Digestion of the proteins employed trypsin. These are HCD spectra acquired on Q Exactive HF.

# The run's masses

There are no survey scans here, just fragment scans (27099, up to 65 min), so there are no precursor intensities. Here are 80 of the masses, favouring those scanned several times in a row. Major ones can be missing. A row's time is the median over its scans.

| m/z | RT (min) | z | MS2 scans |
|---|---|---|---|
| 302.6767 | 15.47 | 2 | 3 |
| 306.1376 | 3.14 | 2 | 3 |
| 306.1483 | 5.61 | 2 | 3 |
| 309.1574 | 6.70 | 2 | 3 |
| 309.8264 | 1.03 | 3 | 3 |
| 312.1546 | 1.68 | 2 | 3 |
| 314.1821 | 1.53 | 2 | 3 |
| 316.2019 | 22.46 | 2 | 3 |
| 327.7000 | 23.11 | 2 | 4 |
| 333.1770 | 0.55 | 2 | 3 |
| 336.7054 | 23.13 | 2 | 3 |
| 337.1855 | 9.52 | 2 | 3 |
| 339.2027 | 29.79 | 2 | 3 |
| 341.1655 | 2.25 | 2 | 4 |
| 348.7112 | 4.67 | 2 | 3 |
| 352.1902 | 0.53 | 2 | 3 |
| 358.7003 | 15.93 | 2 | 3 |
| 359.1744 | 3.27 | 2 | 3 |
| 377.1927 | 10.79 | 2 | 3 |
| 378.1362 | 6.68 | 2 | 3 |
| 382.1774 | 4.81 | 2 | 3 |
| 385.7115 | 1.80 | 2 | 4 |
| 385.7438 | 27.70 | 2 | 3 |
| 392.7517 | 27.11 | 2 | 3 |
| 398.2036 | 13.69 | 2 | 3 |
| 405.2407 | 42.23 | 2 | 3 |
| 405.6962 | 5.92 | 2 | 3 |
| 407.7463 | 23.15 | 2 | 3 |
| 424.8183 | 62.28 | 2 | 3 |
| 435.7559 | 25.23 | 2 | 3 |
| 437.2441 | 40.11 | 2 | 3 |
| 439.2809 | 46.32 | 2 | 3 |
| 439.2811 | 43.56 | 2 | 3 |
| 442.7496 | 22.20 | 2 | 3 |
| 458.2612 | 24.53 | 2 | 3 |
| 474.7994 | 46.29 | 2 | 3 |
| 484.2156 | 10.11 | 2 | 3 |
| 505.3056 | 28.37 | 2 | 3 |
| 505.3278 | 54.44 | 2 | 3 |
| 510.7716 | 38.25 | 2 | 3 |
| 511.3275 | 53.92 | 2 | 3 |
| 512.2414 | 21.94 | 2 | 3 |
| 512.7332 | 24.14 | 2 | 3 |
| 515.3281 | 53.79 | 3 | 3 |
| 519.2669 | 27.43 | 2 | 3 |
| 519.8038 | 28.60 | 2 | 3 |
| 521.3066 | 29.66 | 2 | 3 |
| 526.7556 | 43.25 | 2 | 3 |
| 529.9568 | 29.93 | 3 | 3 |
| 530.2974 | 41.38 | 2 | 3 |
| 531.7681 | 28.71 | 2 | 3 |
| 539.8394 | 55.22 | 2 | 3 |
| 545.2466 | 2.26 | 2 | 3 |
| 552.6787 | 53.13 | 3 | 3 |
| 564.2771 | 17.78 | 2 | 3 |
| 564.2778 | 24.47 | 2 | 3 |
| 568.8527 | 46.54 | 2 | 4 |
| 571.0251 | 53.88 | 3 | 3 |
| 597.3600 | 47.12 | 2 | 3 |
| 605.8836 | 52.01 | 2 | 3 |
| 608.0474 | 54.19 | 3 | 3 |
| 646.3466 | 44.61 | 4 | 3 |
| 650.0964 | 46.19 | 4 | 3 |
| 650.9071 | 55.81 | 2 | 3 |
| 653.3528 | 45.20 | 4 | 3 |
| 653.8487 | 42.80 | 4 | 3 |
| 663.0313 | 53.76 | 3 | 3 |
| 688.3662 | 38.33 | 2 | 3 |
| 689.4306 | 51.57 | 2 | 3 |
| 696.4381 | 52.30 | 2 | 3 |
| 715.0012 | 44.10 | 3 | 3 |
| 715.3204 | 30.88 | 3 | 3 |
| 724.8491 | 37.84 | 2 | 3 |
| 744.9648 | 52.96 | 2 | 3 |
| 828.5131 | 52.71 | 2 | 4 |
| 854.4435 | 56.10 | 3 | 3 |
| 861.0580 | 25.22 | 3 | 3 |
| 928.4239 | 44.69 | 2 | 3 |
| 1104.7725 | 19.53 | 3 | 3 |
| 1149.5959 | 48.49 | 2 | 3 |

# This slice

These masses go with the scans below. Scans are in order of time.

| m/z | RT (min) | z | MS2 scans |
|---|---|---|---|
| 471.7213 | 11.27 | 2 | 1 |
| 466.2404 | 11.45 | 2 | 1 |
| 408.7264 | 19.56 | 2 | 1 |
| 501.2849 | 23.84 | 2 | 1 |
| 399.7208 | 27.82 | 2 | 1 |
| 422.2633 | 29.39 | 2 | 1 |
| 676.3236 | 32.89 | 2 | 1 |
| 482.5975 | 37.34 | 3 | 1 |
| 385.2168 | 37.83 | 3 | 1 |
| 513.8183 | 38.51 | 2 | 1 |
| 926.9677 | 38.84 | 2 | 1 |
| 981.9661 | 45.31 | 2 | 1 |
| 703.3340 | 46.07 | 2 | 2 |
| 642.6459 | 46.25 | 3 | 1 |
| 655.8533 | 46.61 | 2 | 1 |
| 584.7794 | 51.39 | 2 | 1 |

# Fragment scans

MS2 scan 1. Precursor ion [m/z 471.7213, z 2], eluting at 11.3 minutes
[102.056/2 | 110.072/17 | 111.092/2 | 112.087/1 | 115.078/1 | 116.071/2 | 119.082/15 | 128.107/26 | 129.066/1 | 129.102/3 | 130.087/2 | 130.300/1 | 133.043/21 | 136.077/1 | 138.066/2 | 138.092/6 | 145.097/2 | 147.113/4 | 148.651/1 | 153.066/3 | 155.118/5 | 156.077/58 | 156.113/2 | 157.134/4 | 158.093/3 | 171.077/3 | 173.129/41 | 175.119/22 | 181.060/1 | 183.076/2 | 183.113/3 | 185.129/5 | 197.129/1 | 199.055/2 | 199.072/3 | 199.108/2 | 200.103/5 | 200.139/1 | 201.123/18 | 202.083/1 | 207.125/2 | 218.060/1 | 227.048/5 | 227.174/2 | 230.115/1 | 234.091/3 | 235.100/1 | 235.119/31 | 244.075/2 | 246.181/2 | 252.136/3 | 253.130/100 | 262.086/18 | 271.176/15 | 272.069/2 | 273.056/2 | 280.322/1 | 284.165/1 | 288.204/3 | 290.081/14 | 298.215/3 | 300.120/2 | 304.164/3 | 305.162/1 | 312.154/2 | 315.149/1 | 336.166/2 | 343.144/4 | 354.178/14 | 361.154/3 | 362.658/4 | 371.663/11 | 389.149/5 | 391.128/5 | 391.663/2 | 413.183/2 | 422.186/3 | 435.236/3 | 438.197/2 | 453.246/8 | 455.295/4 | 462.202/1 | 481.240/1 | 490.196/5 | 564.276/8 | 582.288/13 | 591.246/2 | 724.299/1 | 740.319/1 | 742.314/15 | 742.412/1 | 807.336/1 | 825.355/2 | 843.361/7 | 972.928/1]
Proposed peptide: VTC[+57.0215]EVTPH, 99%
Peak labels: 156.077 y1+ +H, 253.130 y2+ +P, 354.178 y3+ +T, 453.246 y4+ +V, 582.288 y5+ +E, 742.314 y6+ +C[+57.0215], 371.663 y6++, 843.361 y7+ +T, 422.186 y7++, 201.123 b2+ +VT, 361.154 b3+ +C[+57.0215], 490.196 b4+ +E, 138.066 y1-H2O+, 235.119 y2-H2O+, 336.166 y3-H2O+, 435.236 y4-H2O+, 564.276 y5-H2O+, 362.658 y6-H2O++, 825.355 y7-H2O+, 413.183 y7-H2O++, 183.113 b2-H2O+, 343.144 b3-H2O+, 173.129 a2+, 462.202 a4+, 199.108 int. TP, 234.091 int. TC[+57.0215]-CO, 244.075 int. TC[+57.0215]-H2O, 262.086 int. TC[+57.0215], 272.069 int. C[+57.0215]E-H2O, 290.081 int. C[+57.0215]E, 389.149 int. C[+57.0215]EV, 391.128 int. TC[+57.0215]E, 102.056 immonium E, 110.072 immonium H, 133.043 immonium C(cam)

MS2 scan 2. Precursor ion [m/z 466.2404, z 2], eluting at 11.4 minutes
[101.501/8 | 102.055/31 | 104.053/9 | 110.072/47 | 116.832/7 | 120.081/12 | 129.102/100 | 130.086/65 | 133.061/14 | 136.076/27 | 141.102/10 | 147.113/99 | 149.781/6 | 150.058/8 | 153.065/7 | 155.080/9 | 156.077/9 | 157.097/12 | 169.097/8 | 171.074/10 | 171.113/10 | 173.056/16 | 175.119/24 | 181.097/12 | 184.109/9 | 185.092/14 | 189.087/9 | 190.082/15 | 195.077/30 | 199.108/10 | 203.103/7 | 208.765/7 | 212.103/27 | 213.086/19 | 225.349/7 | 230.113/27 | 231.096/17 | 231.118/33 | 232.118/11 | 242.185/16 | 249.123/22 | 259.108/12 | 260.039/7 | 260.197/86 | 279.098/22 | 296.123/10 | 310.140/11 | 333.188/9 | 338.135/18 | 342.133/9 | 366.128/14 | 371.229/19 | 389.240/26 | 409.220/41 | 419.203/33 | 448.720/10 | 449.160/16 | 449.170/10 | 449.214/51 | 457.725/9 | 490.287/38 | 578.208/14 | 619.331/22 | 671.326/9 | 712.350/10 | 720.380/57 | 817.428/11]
Proposed peptide: NPTETEIK, 99%
Peak labels: 147.113 y1+ +K, 260.197 y2+ +I, 389.240 y3+ +E, 490.287 y4+ +T, 619.331 y5+ +E, 720.380 y6+ +T, 817.428 y7+ +P, 409.220 y7++, 212.103 b2+ +NP, 129.102 y1-H2O+, 130.086 y1-NH3+, 242.185 y2-H2O+, 371.229 y3-H2O+, 195.077 b2-NH3+, 296.123 b3-NH3+, 184.109 a2+, 457.725 precursor-NH3++, 671.326 int. PTETEI, 102.055 immonium E

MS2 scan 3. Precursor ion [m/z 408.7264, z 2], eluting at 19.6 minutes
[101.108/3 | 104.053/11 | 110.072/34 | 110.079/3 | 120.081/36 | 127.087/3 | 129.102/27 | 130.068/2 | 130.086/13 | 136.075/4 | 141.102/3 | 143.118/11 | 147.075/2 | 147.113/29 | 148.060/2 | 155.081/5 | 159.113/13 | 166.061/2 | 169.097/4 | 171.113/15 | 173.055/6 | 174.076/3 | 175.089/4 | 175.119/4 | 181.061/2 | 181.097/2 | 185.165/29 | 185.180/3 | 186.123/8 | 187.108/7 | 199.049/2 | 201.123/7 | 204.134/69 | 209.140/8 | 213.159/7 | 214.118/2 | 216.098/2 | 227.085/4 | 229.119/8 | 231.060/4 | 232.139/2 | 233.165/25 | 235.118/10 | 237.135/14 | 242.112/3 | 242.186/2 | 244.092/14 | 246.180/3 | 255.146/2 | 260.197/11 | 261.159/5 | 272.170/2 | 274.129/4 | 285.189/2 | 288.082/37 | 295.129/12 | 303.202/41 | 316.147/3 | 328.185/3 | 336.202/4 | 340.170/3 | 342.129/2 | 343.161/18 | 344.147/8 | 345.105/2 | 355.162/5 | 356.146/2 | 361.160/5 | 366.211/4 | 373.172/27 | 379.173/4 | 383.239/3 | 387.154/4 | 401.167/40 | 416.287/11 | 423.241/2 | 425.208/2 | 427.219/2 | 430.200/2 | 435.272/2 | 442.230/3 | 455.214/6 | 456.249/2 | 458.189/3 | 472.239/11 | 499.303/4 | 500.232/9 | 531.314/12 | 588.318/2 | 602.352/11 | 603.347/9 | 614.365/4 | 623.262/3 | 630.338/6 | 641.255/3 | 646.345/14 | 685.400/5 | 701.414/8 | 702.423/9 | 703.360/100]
Proposed peptide: IGDDLVGK, 99%
Peak labels: 147.113 y1+ +K, 204.134 y2+ +G, 303.202 y3+ +V, 416.287 y4+ +L, 531.314 y5+ +D, 646.345 y6+ +D, 703.360 y7+ +G, 171.113 b2+ +IG, 401.167 b4+ +DD, 129.102 y1-H2O+, 130.086 y1-NH3+, 186.123 y2-H2O+, 187.108 y2-NH3+, 143.118 a2+, 373.172 a4+, 288.082 int. GDD, 328.185 int. DLV, 344.147 int. DDL, 101.108 immonium K

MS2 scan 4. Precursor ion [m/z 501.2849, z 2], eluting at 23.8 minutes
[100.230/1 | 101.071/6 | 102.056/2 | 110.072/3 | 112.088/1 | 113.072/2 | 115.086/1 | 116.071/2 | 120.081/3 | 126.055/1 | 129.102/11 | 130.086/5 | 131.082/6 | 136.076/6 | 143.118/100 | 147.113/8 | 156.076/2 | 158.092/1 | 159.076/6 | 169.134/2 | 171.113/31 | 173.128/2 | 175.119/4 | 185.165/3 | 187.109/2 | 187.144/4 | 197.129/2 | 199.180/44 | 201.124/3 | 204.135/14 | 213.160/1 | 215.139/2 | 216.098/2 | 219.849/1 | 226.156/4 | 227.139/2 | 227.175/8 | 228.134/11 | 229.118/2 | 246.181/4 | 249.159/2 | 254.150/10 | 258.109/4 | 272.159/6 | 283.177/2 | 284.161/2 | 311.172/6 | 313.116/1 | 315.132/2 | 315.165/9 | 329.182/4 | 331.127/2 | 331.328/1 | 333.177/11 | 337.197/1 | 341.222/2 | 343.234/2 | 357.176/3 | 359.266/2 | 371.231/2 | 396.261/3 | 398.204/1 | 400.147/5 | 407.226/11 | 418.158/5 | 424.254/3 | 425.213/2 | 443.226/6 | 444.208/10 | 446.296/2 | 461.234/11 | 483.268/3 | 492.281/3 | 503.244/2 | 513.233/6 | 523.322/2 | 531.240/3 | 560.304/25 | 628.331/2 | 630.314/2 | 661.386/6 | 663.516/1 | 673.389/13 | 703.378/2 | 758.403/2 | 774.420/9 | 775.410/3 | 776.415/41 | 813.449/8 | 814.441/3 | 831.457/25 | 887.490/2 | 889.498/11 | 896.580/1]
Proposed peptide: GLGTIVQEGK, 99%
Peak labels: 147.113 y1+ +K, 204.135 y2+ +G, 333.177 y3+ +E, 461.234 y4+ +Q, 560.304 y5+ +V, 673.389 y6+ +I, 337.197 y6++, 831.457 y8+ +GT, 171.113 b2+ +GL, 228.134 b3+ +G, 329.182 b4+ +T, 129.102 y1-H2O+, 130.086 y1-NH3+, 187.109 y2-NH3+, 315.165 y3-H2O+, 443.226 y4-H2O+, 444.208 y4-NH3+, 813.449 y8-H2O+, 407.226 y8-H2O++, 311.172 b4-H2O+, 424.254 b5-H2O+, 523.322 b6-H2O+, 143.118 a2+, 492.281 precursor-H2O++, 131.082 int. GT-CO, 159.076 int. GT, 185.165 int. IV-CO, 187.144 int. TI-CO, 197.129 int. TI-H2O, 213.160 int. IV, 215.139 int. TI, 254.150 int. LGT-H2O, 258.109 int. QE, 272.159 int. LGT, 315.132 int. QEG, 357.176 int. VQE, 371.231 int. GTIV, 101.071 immonium Q, 102.056 immonium E

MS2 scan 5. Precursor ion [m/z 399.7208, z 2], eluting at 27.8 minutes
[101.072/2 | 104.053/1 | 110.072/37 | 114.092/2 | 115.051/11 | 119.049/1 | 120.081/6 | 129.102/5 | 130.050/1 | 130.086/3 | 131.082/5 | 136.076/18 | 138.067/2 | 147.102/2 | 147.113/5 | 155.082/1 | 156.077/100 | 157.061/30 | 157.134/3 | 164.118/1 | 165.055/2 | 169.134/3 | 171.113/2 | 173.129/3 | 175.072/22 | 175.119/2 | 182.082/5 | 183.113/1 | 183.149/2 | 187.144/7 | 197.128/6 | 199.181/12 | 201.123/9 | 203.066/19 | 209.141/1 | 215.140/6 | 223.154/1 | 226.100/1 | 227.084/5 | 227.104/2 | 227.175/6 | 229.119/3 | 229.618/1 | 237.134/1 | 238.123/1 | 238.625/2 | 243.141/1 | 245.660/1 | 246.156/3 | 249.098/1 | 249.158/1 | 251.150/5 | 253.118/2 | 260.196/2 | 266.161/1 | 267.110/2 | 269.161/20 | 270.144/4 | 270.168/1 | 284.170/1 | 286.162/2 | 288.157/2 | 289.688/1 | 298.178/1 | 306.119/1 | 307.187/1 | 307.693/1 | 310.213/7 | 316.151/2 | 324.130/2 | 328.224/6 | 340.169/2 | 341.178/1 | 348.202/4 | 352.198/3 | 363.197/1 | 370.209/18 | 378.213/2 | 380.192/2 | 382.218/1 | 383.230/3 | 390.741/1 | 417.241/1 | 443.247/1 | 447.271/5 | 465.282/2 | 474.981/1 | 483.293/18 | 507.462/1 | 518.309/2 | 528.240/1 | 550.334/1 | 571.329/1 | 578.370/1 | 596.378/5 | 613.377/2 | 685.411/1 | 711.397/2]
Proposed peptide: SDIITLH, 95%
Peak labels: 156.077 y1+ +H, 269.161 y2+ +L, 370.209 y3+ +T, 483.293 y4+ +I, 596.378 y5+ +I, 711.397 y6+ +D, 203.066 b2+ +SD, 316.151 b3+ +I, 138.067 y1-H2O+, 251.150 y2-H2O+, 352.198 y3-H2O+, 465.282 y4-H2O+, 578.370 y5-H2O+, 289.688 y5-H2O++, 175.072 a2+, 288.157 a3+, 187.144 int. IT-CO, 197.128 int. IT-H2O, 199.181 int. II-CO, 201.123 int. DI-CO, 215.140 int. IT, 227.175 int. II, 229.119 int. DI, 310.213 int. IIT-H2O, 328.224 int. IIT, 443.247 int. DIIT, 110.072 immonium H

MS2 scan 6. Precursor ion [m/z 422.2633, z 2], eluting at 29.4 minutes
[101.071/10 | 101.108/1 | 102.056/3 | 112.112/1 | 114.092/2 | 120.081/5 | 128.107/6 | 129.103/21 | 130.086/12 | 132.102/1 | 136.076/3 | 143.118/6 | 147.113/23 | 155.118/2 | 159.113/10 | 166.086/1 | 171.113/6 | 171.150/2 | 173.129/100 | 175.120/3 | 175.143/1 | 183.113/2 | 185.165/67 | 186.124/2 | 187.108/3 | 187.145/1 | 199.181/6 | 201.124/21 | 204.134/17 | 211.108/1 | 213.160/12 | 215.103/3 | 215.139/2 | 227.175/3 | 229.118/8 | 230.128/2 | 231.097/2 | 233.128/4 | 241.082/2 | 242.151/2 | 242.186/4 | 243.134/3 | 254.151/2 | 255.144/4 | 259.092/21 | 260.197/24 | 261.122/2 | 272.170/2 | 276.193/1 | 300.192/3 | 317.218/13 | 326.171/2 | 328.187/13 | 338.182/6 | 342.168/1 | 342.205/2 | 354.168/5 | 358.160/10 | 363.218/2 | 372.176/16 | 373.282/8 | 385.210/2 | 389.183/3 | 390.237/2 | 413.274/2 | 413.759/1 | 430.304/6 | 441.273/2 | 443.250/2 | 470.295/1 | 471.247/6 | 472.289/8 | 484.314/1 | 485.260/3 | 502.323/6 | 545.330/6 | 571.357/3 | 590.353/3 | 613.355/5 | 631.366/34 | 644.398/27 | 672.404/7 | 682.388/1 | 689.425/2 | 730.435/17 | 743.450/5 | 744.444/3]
Proposed peptide: VLEEIIK, 50%; alternatively VIEEIIK, 50%
Peak labels for the first candidate: 147.113 y1+ +K, 260.197 y2+ +I, 373.282 y3+ +I, 502.323 y4+ +E, 631.366 y5+ +E, 744.444 y6+ +L, 213.160 b2+ +VL, 342.205 b3+ +E, 471.247 b4+ +E, 129.103 y1-H2O+, 130.086 y1-NH3+, 242.186 y2-H2O+, 484.314 y4-H2O+, 613.355 y5-H2O+, 185.165 a2+, 443.250 a4+, 354.168 int. LEE-H2O, 372.176 int. LEE, 485.260 int. LEEI, 101.108 immonium K, 102.056 immonium E

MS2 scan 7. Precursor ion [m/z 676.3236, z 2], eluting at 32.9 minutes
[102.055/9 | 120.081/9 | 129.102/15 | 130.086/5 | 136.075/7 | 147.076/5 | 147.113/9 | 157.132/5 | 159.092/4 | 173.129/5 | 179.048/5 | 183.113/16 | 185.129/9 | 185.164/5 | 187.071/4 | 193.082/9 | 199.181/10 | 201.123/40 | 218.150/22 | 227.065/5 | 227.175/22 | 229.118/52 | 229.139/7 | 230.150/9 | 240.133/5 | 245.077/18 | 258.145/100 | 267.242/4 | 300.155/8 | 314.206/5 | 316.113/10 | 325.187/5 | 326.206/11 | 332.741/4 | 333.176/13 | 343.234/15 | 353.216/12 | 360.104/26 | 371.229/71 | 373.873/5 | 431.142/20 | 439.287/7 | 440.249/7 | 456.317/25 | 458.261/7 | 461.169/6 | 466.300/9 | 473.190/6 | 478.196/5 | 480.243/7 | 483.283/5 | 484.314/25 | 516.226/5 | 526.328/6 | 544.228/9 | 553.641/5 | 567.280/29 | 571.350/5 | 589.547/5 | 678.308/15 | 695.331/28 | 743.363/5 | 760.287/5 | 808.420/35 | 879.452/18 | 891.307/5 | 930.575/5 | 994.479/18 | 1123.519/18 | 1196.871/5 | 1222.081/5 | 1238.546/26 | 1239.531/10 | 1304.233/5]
Proposed peptide: IDEDAIQSFDAK, 99%
Peak labels: 147.113 y1+ +K, 218.150 y2+ +A, 333.176 y3+ +D, 480.243 y4+ +F, 567.280 y5+ +S, 695.331 y6+ +Q, 808.420 y7+ +I, 879.452 y8+ +A, 994.479 y9+ +D, 1123.519 y10+ +E, 1238.546 y11+ +D, 229.118 b2+ +ID, 473.190 b4+ +ED, 544.228 b5+ +A, 129.102 y1-H2O+, 130.086 y1-NH3+, 678.308 y6-NH3+, 201.123 a2+, 516.226 a5+, 300.155 int. DAI, 316.113 int. EDA, 360.104 int. DED, 431.142 int. DEDA, 478.196 int. QSFD, 102.055 immonium E, 120.081 immonium F

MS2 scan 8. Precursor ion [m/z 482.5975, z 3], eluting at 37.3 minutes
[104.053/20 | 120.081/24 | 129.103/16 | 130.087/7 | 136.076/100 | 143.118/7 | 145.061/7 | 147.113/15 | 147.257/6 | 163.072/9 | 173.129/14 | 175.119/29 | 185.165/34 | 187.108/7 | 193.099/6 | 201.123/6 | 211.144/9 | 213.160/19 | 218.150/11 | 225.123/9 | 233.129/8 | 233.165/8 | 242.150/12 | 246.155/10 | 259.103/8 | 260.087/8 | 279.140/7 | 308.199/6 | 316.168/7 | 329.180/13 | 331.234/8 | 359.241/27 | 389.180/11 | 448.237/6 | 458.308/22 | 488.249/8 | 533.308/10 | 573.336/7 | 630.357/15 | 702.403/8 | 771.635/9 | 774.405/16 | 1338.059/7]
Proposed peptide: VILQSMGSGDVLAR, 99%
Peak labels: 175.119 y1+ +R, 246.155 y2+ +A, 359.241 y3+ +L, 458.308 y4+ +V, 573.336 y5+ +D, 630.357 y6+ +G, 774.405 y8+ +GS, 213.160 b2+ +VI, 185.165 a2+, 260.087 int. SGD, 329.180 int. LQS, 104.053 immonium M

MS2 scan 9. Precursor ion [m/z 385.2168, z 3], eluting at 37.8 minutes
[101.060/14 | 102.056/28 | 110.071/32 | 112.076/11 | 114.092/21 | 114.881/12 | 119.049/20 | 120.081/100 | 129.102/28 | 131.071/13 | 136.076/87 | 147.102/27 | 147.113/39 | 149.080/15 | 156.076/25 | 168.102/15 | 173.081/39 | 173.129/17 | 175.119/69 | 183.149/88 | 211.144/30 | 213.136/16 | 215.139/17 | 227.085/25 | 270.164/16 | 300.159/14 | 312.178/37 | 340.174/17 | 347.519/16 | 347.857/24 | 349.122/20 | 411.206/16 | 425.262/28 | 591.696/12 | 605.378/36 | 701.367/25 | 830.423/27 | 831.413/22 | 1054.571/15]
Proposed peptide: LPIEFELHR, 99%
Peak labels: 175.119 y1+ +R, 312.178 y2+ +H, 425.262 y3+ +L, 213.136 y3++, 701.367 y5+ +FE, 830.423 y6+ +E, 347.519 y8+++ +PI, 211.144 b2+ +LP, 183.149 a2+, 102.056 immonium E, 110.071 immonium H, 120.081 immonium F

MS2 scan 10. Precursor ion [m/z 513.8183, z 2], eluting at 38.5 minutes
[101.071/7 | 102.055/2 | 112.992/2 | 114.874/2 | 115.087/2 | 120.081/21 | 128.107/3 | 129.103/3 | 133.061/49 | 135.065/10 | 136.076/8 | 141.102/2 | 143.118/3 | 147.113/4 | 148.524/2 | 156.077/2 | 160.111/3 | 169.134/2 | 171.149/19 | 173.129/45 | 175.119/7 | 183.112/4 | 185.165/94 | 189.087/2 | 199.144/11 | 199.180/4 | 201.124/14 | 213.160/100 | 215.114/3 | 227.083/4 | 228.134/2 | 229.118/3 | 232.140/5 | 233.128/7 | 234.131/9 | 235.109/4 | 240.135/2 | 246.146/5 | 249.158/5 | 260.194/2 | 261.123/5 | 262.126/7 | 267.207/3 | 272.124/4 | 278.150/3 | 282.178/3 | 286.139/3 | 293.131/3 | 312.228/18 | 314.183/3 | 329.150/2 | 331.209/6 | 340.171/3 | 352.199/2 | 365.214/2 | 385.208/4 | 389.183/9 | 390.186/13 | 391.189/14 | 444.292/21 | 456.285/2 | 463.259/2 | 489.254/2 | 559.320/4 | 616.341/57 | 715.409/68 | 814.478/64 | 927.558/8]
Proposed peptide: VLVVGDIVGR, 99%
Peak labels: 175.119 y1+ +R, 232.140 y2+ +G, 331.209 y3+ +V, 444.292 y4+ +I, 559.320 y5+ +D, 616.341 y6+ +G, 715.409 y7+ +V, 814.478 y8+ +V, 927.558 y9+ +L, 213.160 b2+ +VL, 312.228 b3+ +V, 215.114 y2-NH3+, 314.183 y3-NH3+, 185.165 a2+, 171.149 int. VV-CO, 199.144 int. VV, 201.124 int. DI-CO, 229.118 int. DI, 272.124 int. VGD, 286.139 int. GDI, 385.208 int. VGDI

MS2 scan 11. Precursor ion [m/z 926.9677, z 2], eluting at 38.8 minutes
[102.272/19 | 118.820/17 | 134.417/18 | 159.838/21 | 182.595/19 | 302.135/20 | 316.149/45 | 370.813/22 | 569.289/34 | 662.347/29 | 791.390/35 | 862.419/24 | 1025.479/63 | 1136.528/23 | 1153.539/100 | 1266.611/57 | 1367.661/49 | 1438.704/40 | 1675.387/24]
Proposed peptide: LSDVATLQYAEGTSEIR, 99%
Peak labels: 662.347 y6+, 791.390 y7+ +E, 862.419 y8+ +A, 1025.479 y9+ +Y, 1153.539 y10+ +Q, 1266.611 y11+ +L, 1367.661 y12+ +T, 1438.704 y13+ +A, 316.149 b3+ +LSD, 1136.528 y10-NH3+, 569.289 b6-H2O+, 302.135 int. SDV

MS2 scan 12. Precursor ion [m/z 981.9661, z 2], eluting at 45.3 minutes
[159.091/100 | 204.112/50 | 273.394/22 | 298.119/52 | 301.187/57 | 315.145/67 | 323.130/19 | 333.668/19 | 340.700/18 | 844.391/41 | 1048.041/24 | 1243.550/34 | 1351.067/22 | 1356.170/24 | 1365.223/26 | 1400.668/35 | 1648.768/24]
Proposed peptide: WQFTPTMQVGEEVEPGK, 90%
Peak labels: 301.187 y3+ +PGK, 844.391 y8+, 1400.668 y13+, 1648.768 y15+ +FT, 315.145 b2+ +WQ, 298.119 b2-NH3+, 159.091 immonium W

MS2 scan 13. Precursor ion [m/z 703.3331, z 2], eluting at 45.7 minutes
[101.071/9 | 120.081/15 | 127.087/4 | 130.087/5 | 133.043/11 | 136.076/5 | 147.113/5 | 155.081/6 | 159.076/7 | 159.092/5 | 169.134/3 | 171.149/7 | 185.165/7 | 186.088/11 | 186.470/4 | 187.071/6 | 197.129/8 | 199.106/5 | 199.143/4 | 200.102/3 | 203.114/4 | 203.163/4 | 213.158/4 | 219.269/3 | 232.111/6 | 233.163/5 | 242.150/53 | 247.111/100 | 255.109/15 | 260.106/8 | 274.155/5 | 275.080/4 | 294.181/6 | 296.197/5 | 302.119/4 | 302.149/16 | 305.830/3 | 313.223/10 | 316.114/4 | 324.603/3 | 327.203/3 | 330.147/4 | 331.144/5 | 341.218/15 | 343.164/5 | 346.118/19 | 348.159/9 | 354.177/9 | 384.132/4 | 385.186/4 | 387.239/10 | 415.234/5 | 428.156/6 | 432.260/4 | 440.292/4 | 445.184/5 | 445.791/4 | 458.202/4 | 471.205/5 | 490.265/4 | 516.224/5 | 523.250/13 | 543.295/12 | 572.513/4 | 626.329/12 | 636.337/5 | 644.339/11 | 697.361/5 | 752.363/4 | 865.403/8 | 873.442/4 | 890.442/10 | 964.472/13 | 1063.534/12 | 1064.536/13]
Proposed peptide: ANC[+57.0215]VAPGFIQTPM, 99%
Peak labels: 247.111 y2+ +PM, 348.159 y3+ +T, 890.442 y8+, 186.088 b2+ +AN, 346.118 b3+ +C[+57.0215], 445.184 b4+ +V, 516.224 b5+ +A, 330.147 y3-H2O+, 458.202 y4-H2O+, 428.156 b4-NH3+, 302.149 int. PGF, 331.144 int. C[+57.0215]VA, 415.234 int. PGFI, 490.265 int. FIQT, 543.295 int. PGFIQ, 644.339 int. PGFIQT, 101.071 immonium Q, 120.081 immonium F, 133.043 immonium C(cam)

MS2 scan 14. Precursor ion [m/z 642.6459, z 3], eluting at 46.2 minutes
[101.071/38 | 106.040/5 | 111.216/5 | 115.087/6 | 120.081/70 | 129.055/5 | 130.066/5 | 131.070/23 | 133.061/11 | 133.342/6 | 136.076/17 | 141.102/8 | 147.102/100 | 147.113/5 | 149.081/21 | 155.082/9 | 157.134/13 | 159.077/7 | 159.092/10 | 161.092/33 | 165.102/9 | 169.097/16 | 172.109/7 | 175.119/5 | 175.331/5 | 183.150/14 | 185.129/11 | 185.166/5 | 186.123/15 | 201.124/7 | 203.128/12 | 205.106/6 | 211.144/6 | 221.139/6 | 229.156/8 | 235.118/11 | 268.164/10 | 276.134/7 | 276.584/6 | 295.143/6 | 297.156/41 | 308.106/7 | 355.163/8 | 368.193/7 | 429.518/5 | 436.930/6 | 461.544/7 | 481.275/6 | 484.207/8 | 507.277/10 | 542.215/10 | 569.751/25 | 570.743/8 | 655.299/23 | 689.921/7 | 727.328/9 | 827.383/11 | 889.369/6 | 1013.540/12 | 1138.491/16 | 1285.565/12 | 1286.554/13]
Proposed peptide: FC[+57.0215]PHIPQEEFPAQALAA, 90%
Peak labels: 161.092 y2+ +AA, 308.106 b2+ +FC[+57.0215], 542.215 b4+ +PH, 655.299 b5+ +I, 1138.491 b9+, 569.751 b9++, 1285.565 b10+ +F, 727.328 b12++ +PA, 297.156 int. PAQ, 368.193 int. PAQA, 481.275 int. PAQAL, 101.071 immonium Q, 120.081 immonium F

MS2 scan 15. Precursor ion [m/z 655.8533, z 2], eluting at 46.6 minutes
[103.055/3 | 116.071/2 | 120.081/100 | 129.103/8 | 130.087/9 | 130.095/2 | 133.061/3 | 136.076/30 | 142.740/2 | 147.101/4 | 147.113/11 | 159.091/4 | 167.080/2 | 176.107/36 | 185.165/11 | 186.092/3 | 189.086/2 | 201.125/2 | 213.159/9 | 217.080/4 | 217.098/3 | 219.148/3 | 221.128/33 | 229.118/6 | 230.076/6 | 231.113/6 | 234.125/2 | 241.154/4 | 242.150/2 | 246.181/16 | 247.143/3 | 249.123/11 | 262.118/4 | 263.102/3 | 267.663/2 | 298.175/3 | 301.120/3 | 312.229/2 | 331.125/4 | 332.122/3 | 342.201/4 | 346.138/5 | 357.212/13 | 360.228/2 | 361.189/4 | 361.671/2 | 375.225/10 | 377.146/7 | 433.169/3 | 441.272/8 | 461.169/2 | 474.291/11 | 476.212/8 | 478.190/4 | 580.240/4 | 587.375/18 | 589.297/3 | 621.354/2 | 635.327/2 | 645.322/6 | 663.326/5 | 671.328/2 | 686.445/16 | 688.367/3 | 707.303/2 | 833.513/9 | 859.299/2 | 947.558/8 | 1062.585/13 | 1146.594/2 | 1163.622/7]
Proposed peptide: FTDNFVLVEVK, 99%
Peak labels: 147.113 y1+ +K, 246.181 y2+ +V, 375.225 y3+ +E, 474.291 y4+ +V, 587.375 y5+ +L, 686.445 y6+ +V, 833.513 y7+ +F, 947.558 y8+ +N, 1062.585 y9+ +D, 1163.622 y10+ +T, 249.123 b2+ +FT, 478.190 b4+ +DN, 129.103 y1-H2O+, 130.087 y1-NH3+, 357.212 y3-H2O+, 231.113 b2-H2O+, 346.138 b3-H2O+, 461.169 b4-NH3+, 707.303 b6-NH3+, 1146.594 b10-H2O+, 221.128 a2+, 185.165 int. VL-CO, 189.086 int. TD-CO, 201.125 int. VE-CO, 213.159 int. VL, 217.080 int. TD, 219.148 int. FV-CO, 229.118 int. VE, 230.076 int. DN, 234.125 int. NF-CO, 247.143 int. FV, 262.118 int. NF, 312.229 int. VLV, 331.125 int. TDN, 342.201 int. LVE, 360.228 int. FVL, 361.189 int. NFV, 377.146 int. DNF, 441.272 int. VLVE, 476.212 int. DNFV, 120.081 immonium F

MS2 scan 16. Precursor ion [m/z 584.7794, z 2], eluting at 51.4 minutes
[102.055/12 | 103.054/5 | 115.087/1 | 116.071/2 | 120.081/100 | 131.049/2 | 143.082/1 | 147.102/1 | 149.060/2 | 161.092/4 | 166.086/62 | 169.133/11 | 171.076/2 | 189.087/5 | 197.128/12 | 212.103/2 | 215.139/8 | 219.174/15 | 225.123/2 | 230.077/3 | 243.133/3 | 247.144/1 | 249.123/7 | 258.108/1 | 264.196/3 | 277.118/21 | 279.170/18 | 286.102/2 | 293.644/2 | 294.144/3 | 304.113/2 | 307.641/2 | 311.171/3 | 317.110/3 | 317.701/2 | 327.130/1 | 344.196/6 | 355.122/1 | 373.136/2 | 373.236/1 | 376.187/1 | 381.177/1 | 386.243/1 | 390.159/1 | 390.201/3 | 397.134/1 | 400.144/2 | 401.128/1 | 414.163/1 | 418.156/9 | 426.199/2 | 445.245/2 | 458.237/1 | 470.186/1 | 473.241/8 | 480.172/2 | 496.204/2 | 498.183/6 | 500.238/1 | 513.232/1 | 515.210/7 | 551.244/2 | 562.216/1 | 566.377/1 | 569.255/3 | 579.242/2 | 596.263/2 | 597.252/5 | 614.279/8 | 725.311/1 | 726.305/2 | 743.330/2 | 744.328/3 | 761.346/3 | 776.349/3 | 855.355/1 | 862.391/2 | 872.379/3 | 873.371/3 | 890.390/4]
Proposed peptide: TSDNPVFELF, 99%
Peak labels: 166.086 y1+ +F, 279.170 y2+ +L, 189.087 b2+ +TS, 304.113 b3+ +D, 418.156 b4+ +N, 515.210 b5+ +P, 614.279 b6+ +V, 761.346 b7+ +F, 890.390 b8+ +E, 390.201 y3-H2O+, 171.076 b2-H2O+, 286.102 b3-H2O+, 400.144 b4-H2O+, 401.128 b4-NH3+, 498.183 b5-NH3+, 596.263 b6-H2O+, 597.252 b6-NH3+, 743.330 b7-H2O+, 872.379 b8-H2O+, 873.371 b8-NH3+, 161.092 a2+, 390.159 a4+, 862.391 a8+, 169.133 int. PV-CO, 197.128 int. PV, 212.103 int. NP, 215.139 int. EL-CO, 225.123 int. EL-H2O, 230.077 int. DN, 243.133 int. EL, 247.144 int. VF, 249.123 int. FE-CO, 277.118 int. FE, 311.171 int. NPV, 317.110 int. SDN, 327.130 int. DNP, 344.196 int. PVF, 376.187 int. VFE, 414.163 int. SDNP, 426.199 int. DNPV, 458.237 int. NPVF, 473.241 int. PVFE, 102.055 immonium E, 120.081 immonium F

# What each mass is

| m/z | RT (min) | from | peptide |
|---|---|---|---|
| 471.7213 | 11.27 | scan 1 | VTC[+57.0215]EVTPH |
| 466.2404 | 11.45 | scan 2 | NPTETEIK |
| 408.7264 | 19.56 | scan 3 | IGDDLVGK |
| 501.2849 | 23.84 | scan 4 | GLGTIVQEGK |
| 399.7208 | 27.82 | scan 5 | SDIITLH |
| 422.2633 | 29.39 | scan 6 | VLEEIIK (I or L uncertain) |
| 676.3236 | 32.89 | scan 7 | IDEDAIQSFDAK |
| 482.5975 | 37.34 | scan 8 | VILQSMGSGDVLAR |
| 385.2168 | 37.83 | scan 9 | LPIEFELHR |
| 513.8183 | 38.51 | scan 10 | VLVVGDIVGR |
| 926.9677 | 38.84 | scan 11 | LSDVATLQYAEGTSEIR |
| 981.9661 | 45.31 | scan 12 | WQFTPTMQVGEEVEPGK |
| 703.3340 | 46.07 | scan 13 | ANC[+57.0215]VAPGFIQTPM |
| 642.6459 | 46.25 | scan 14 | FC[+57.0215]PHIPQEEFPAQALAA |
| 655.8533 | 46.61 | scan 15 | FTDNFVLVEVK |
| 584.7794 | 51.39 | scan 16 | TSDNPVFELF |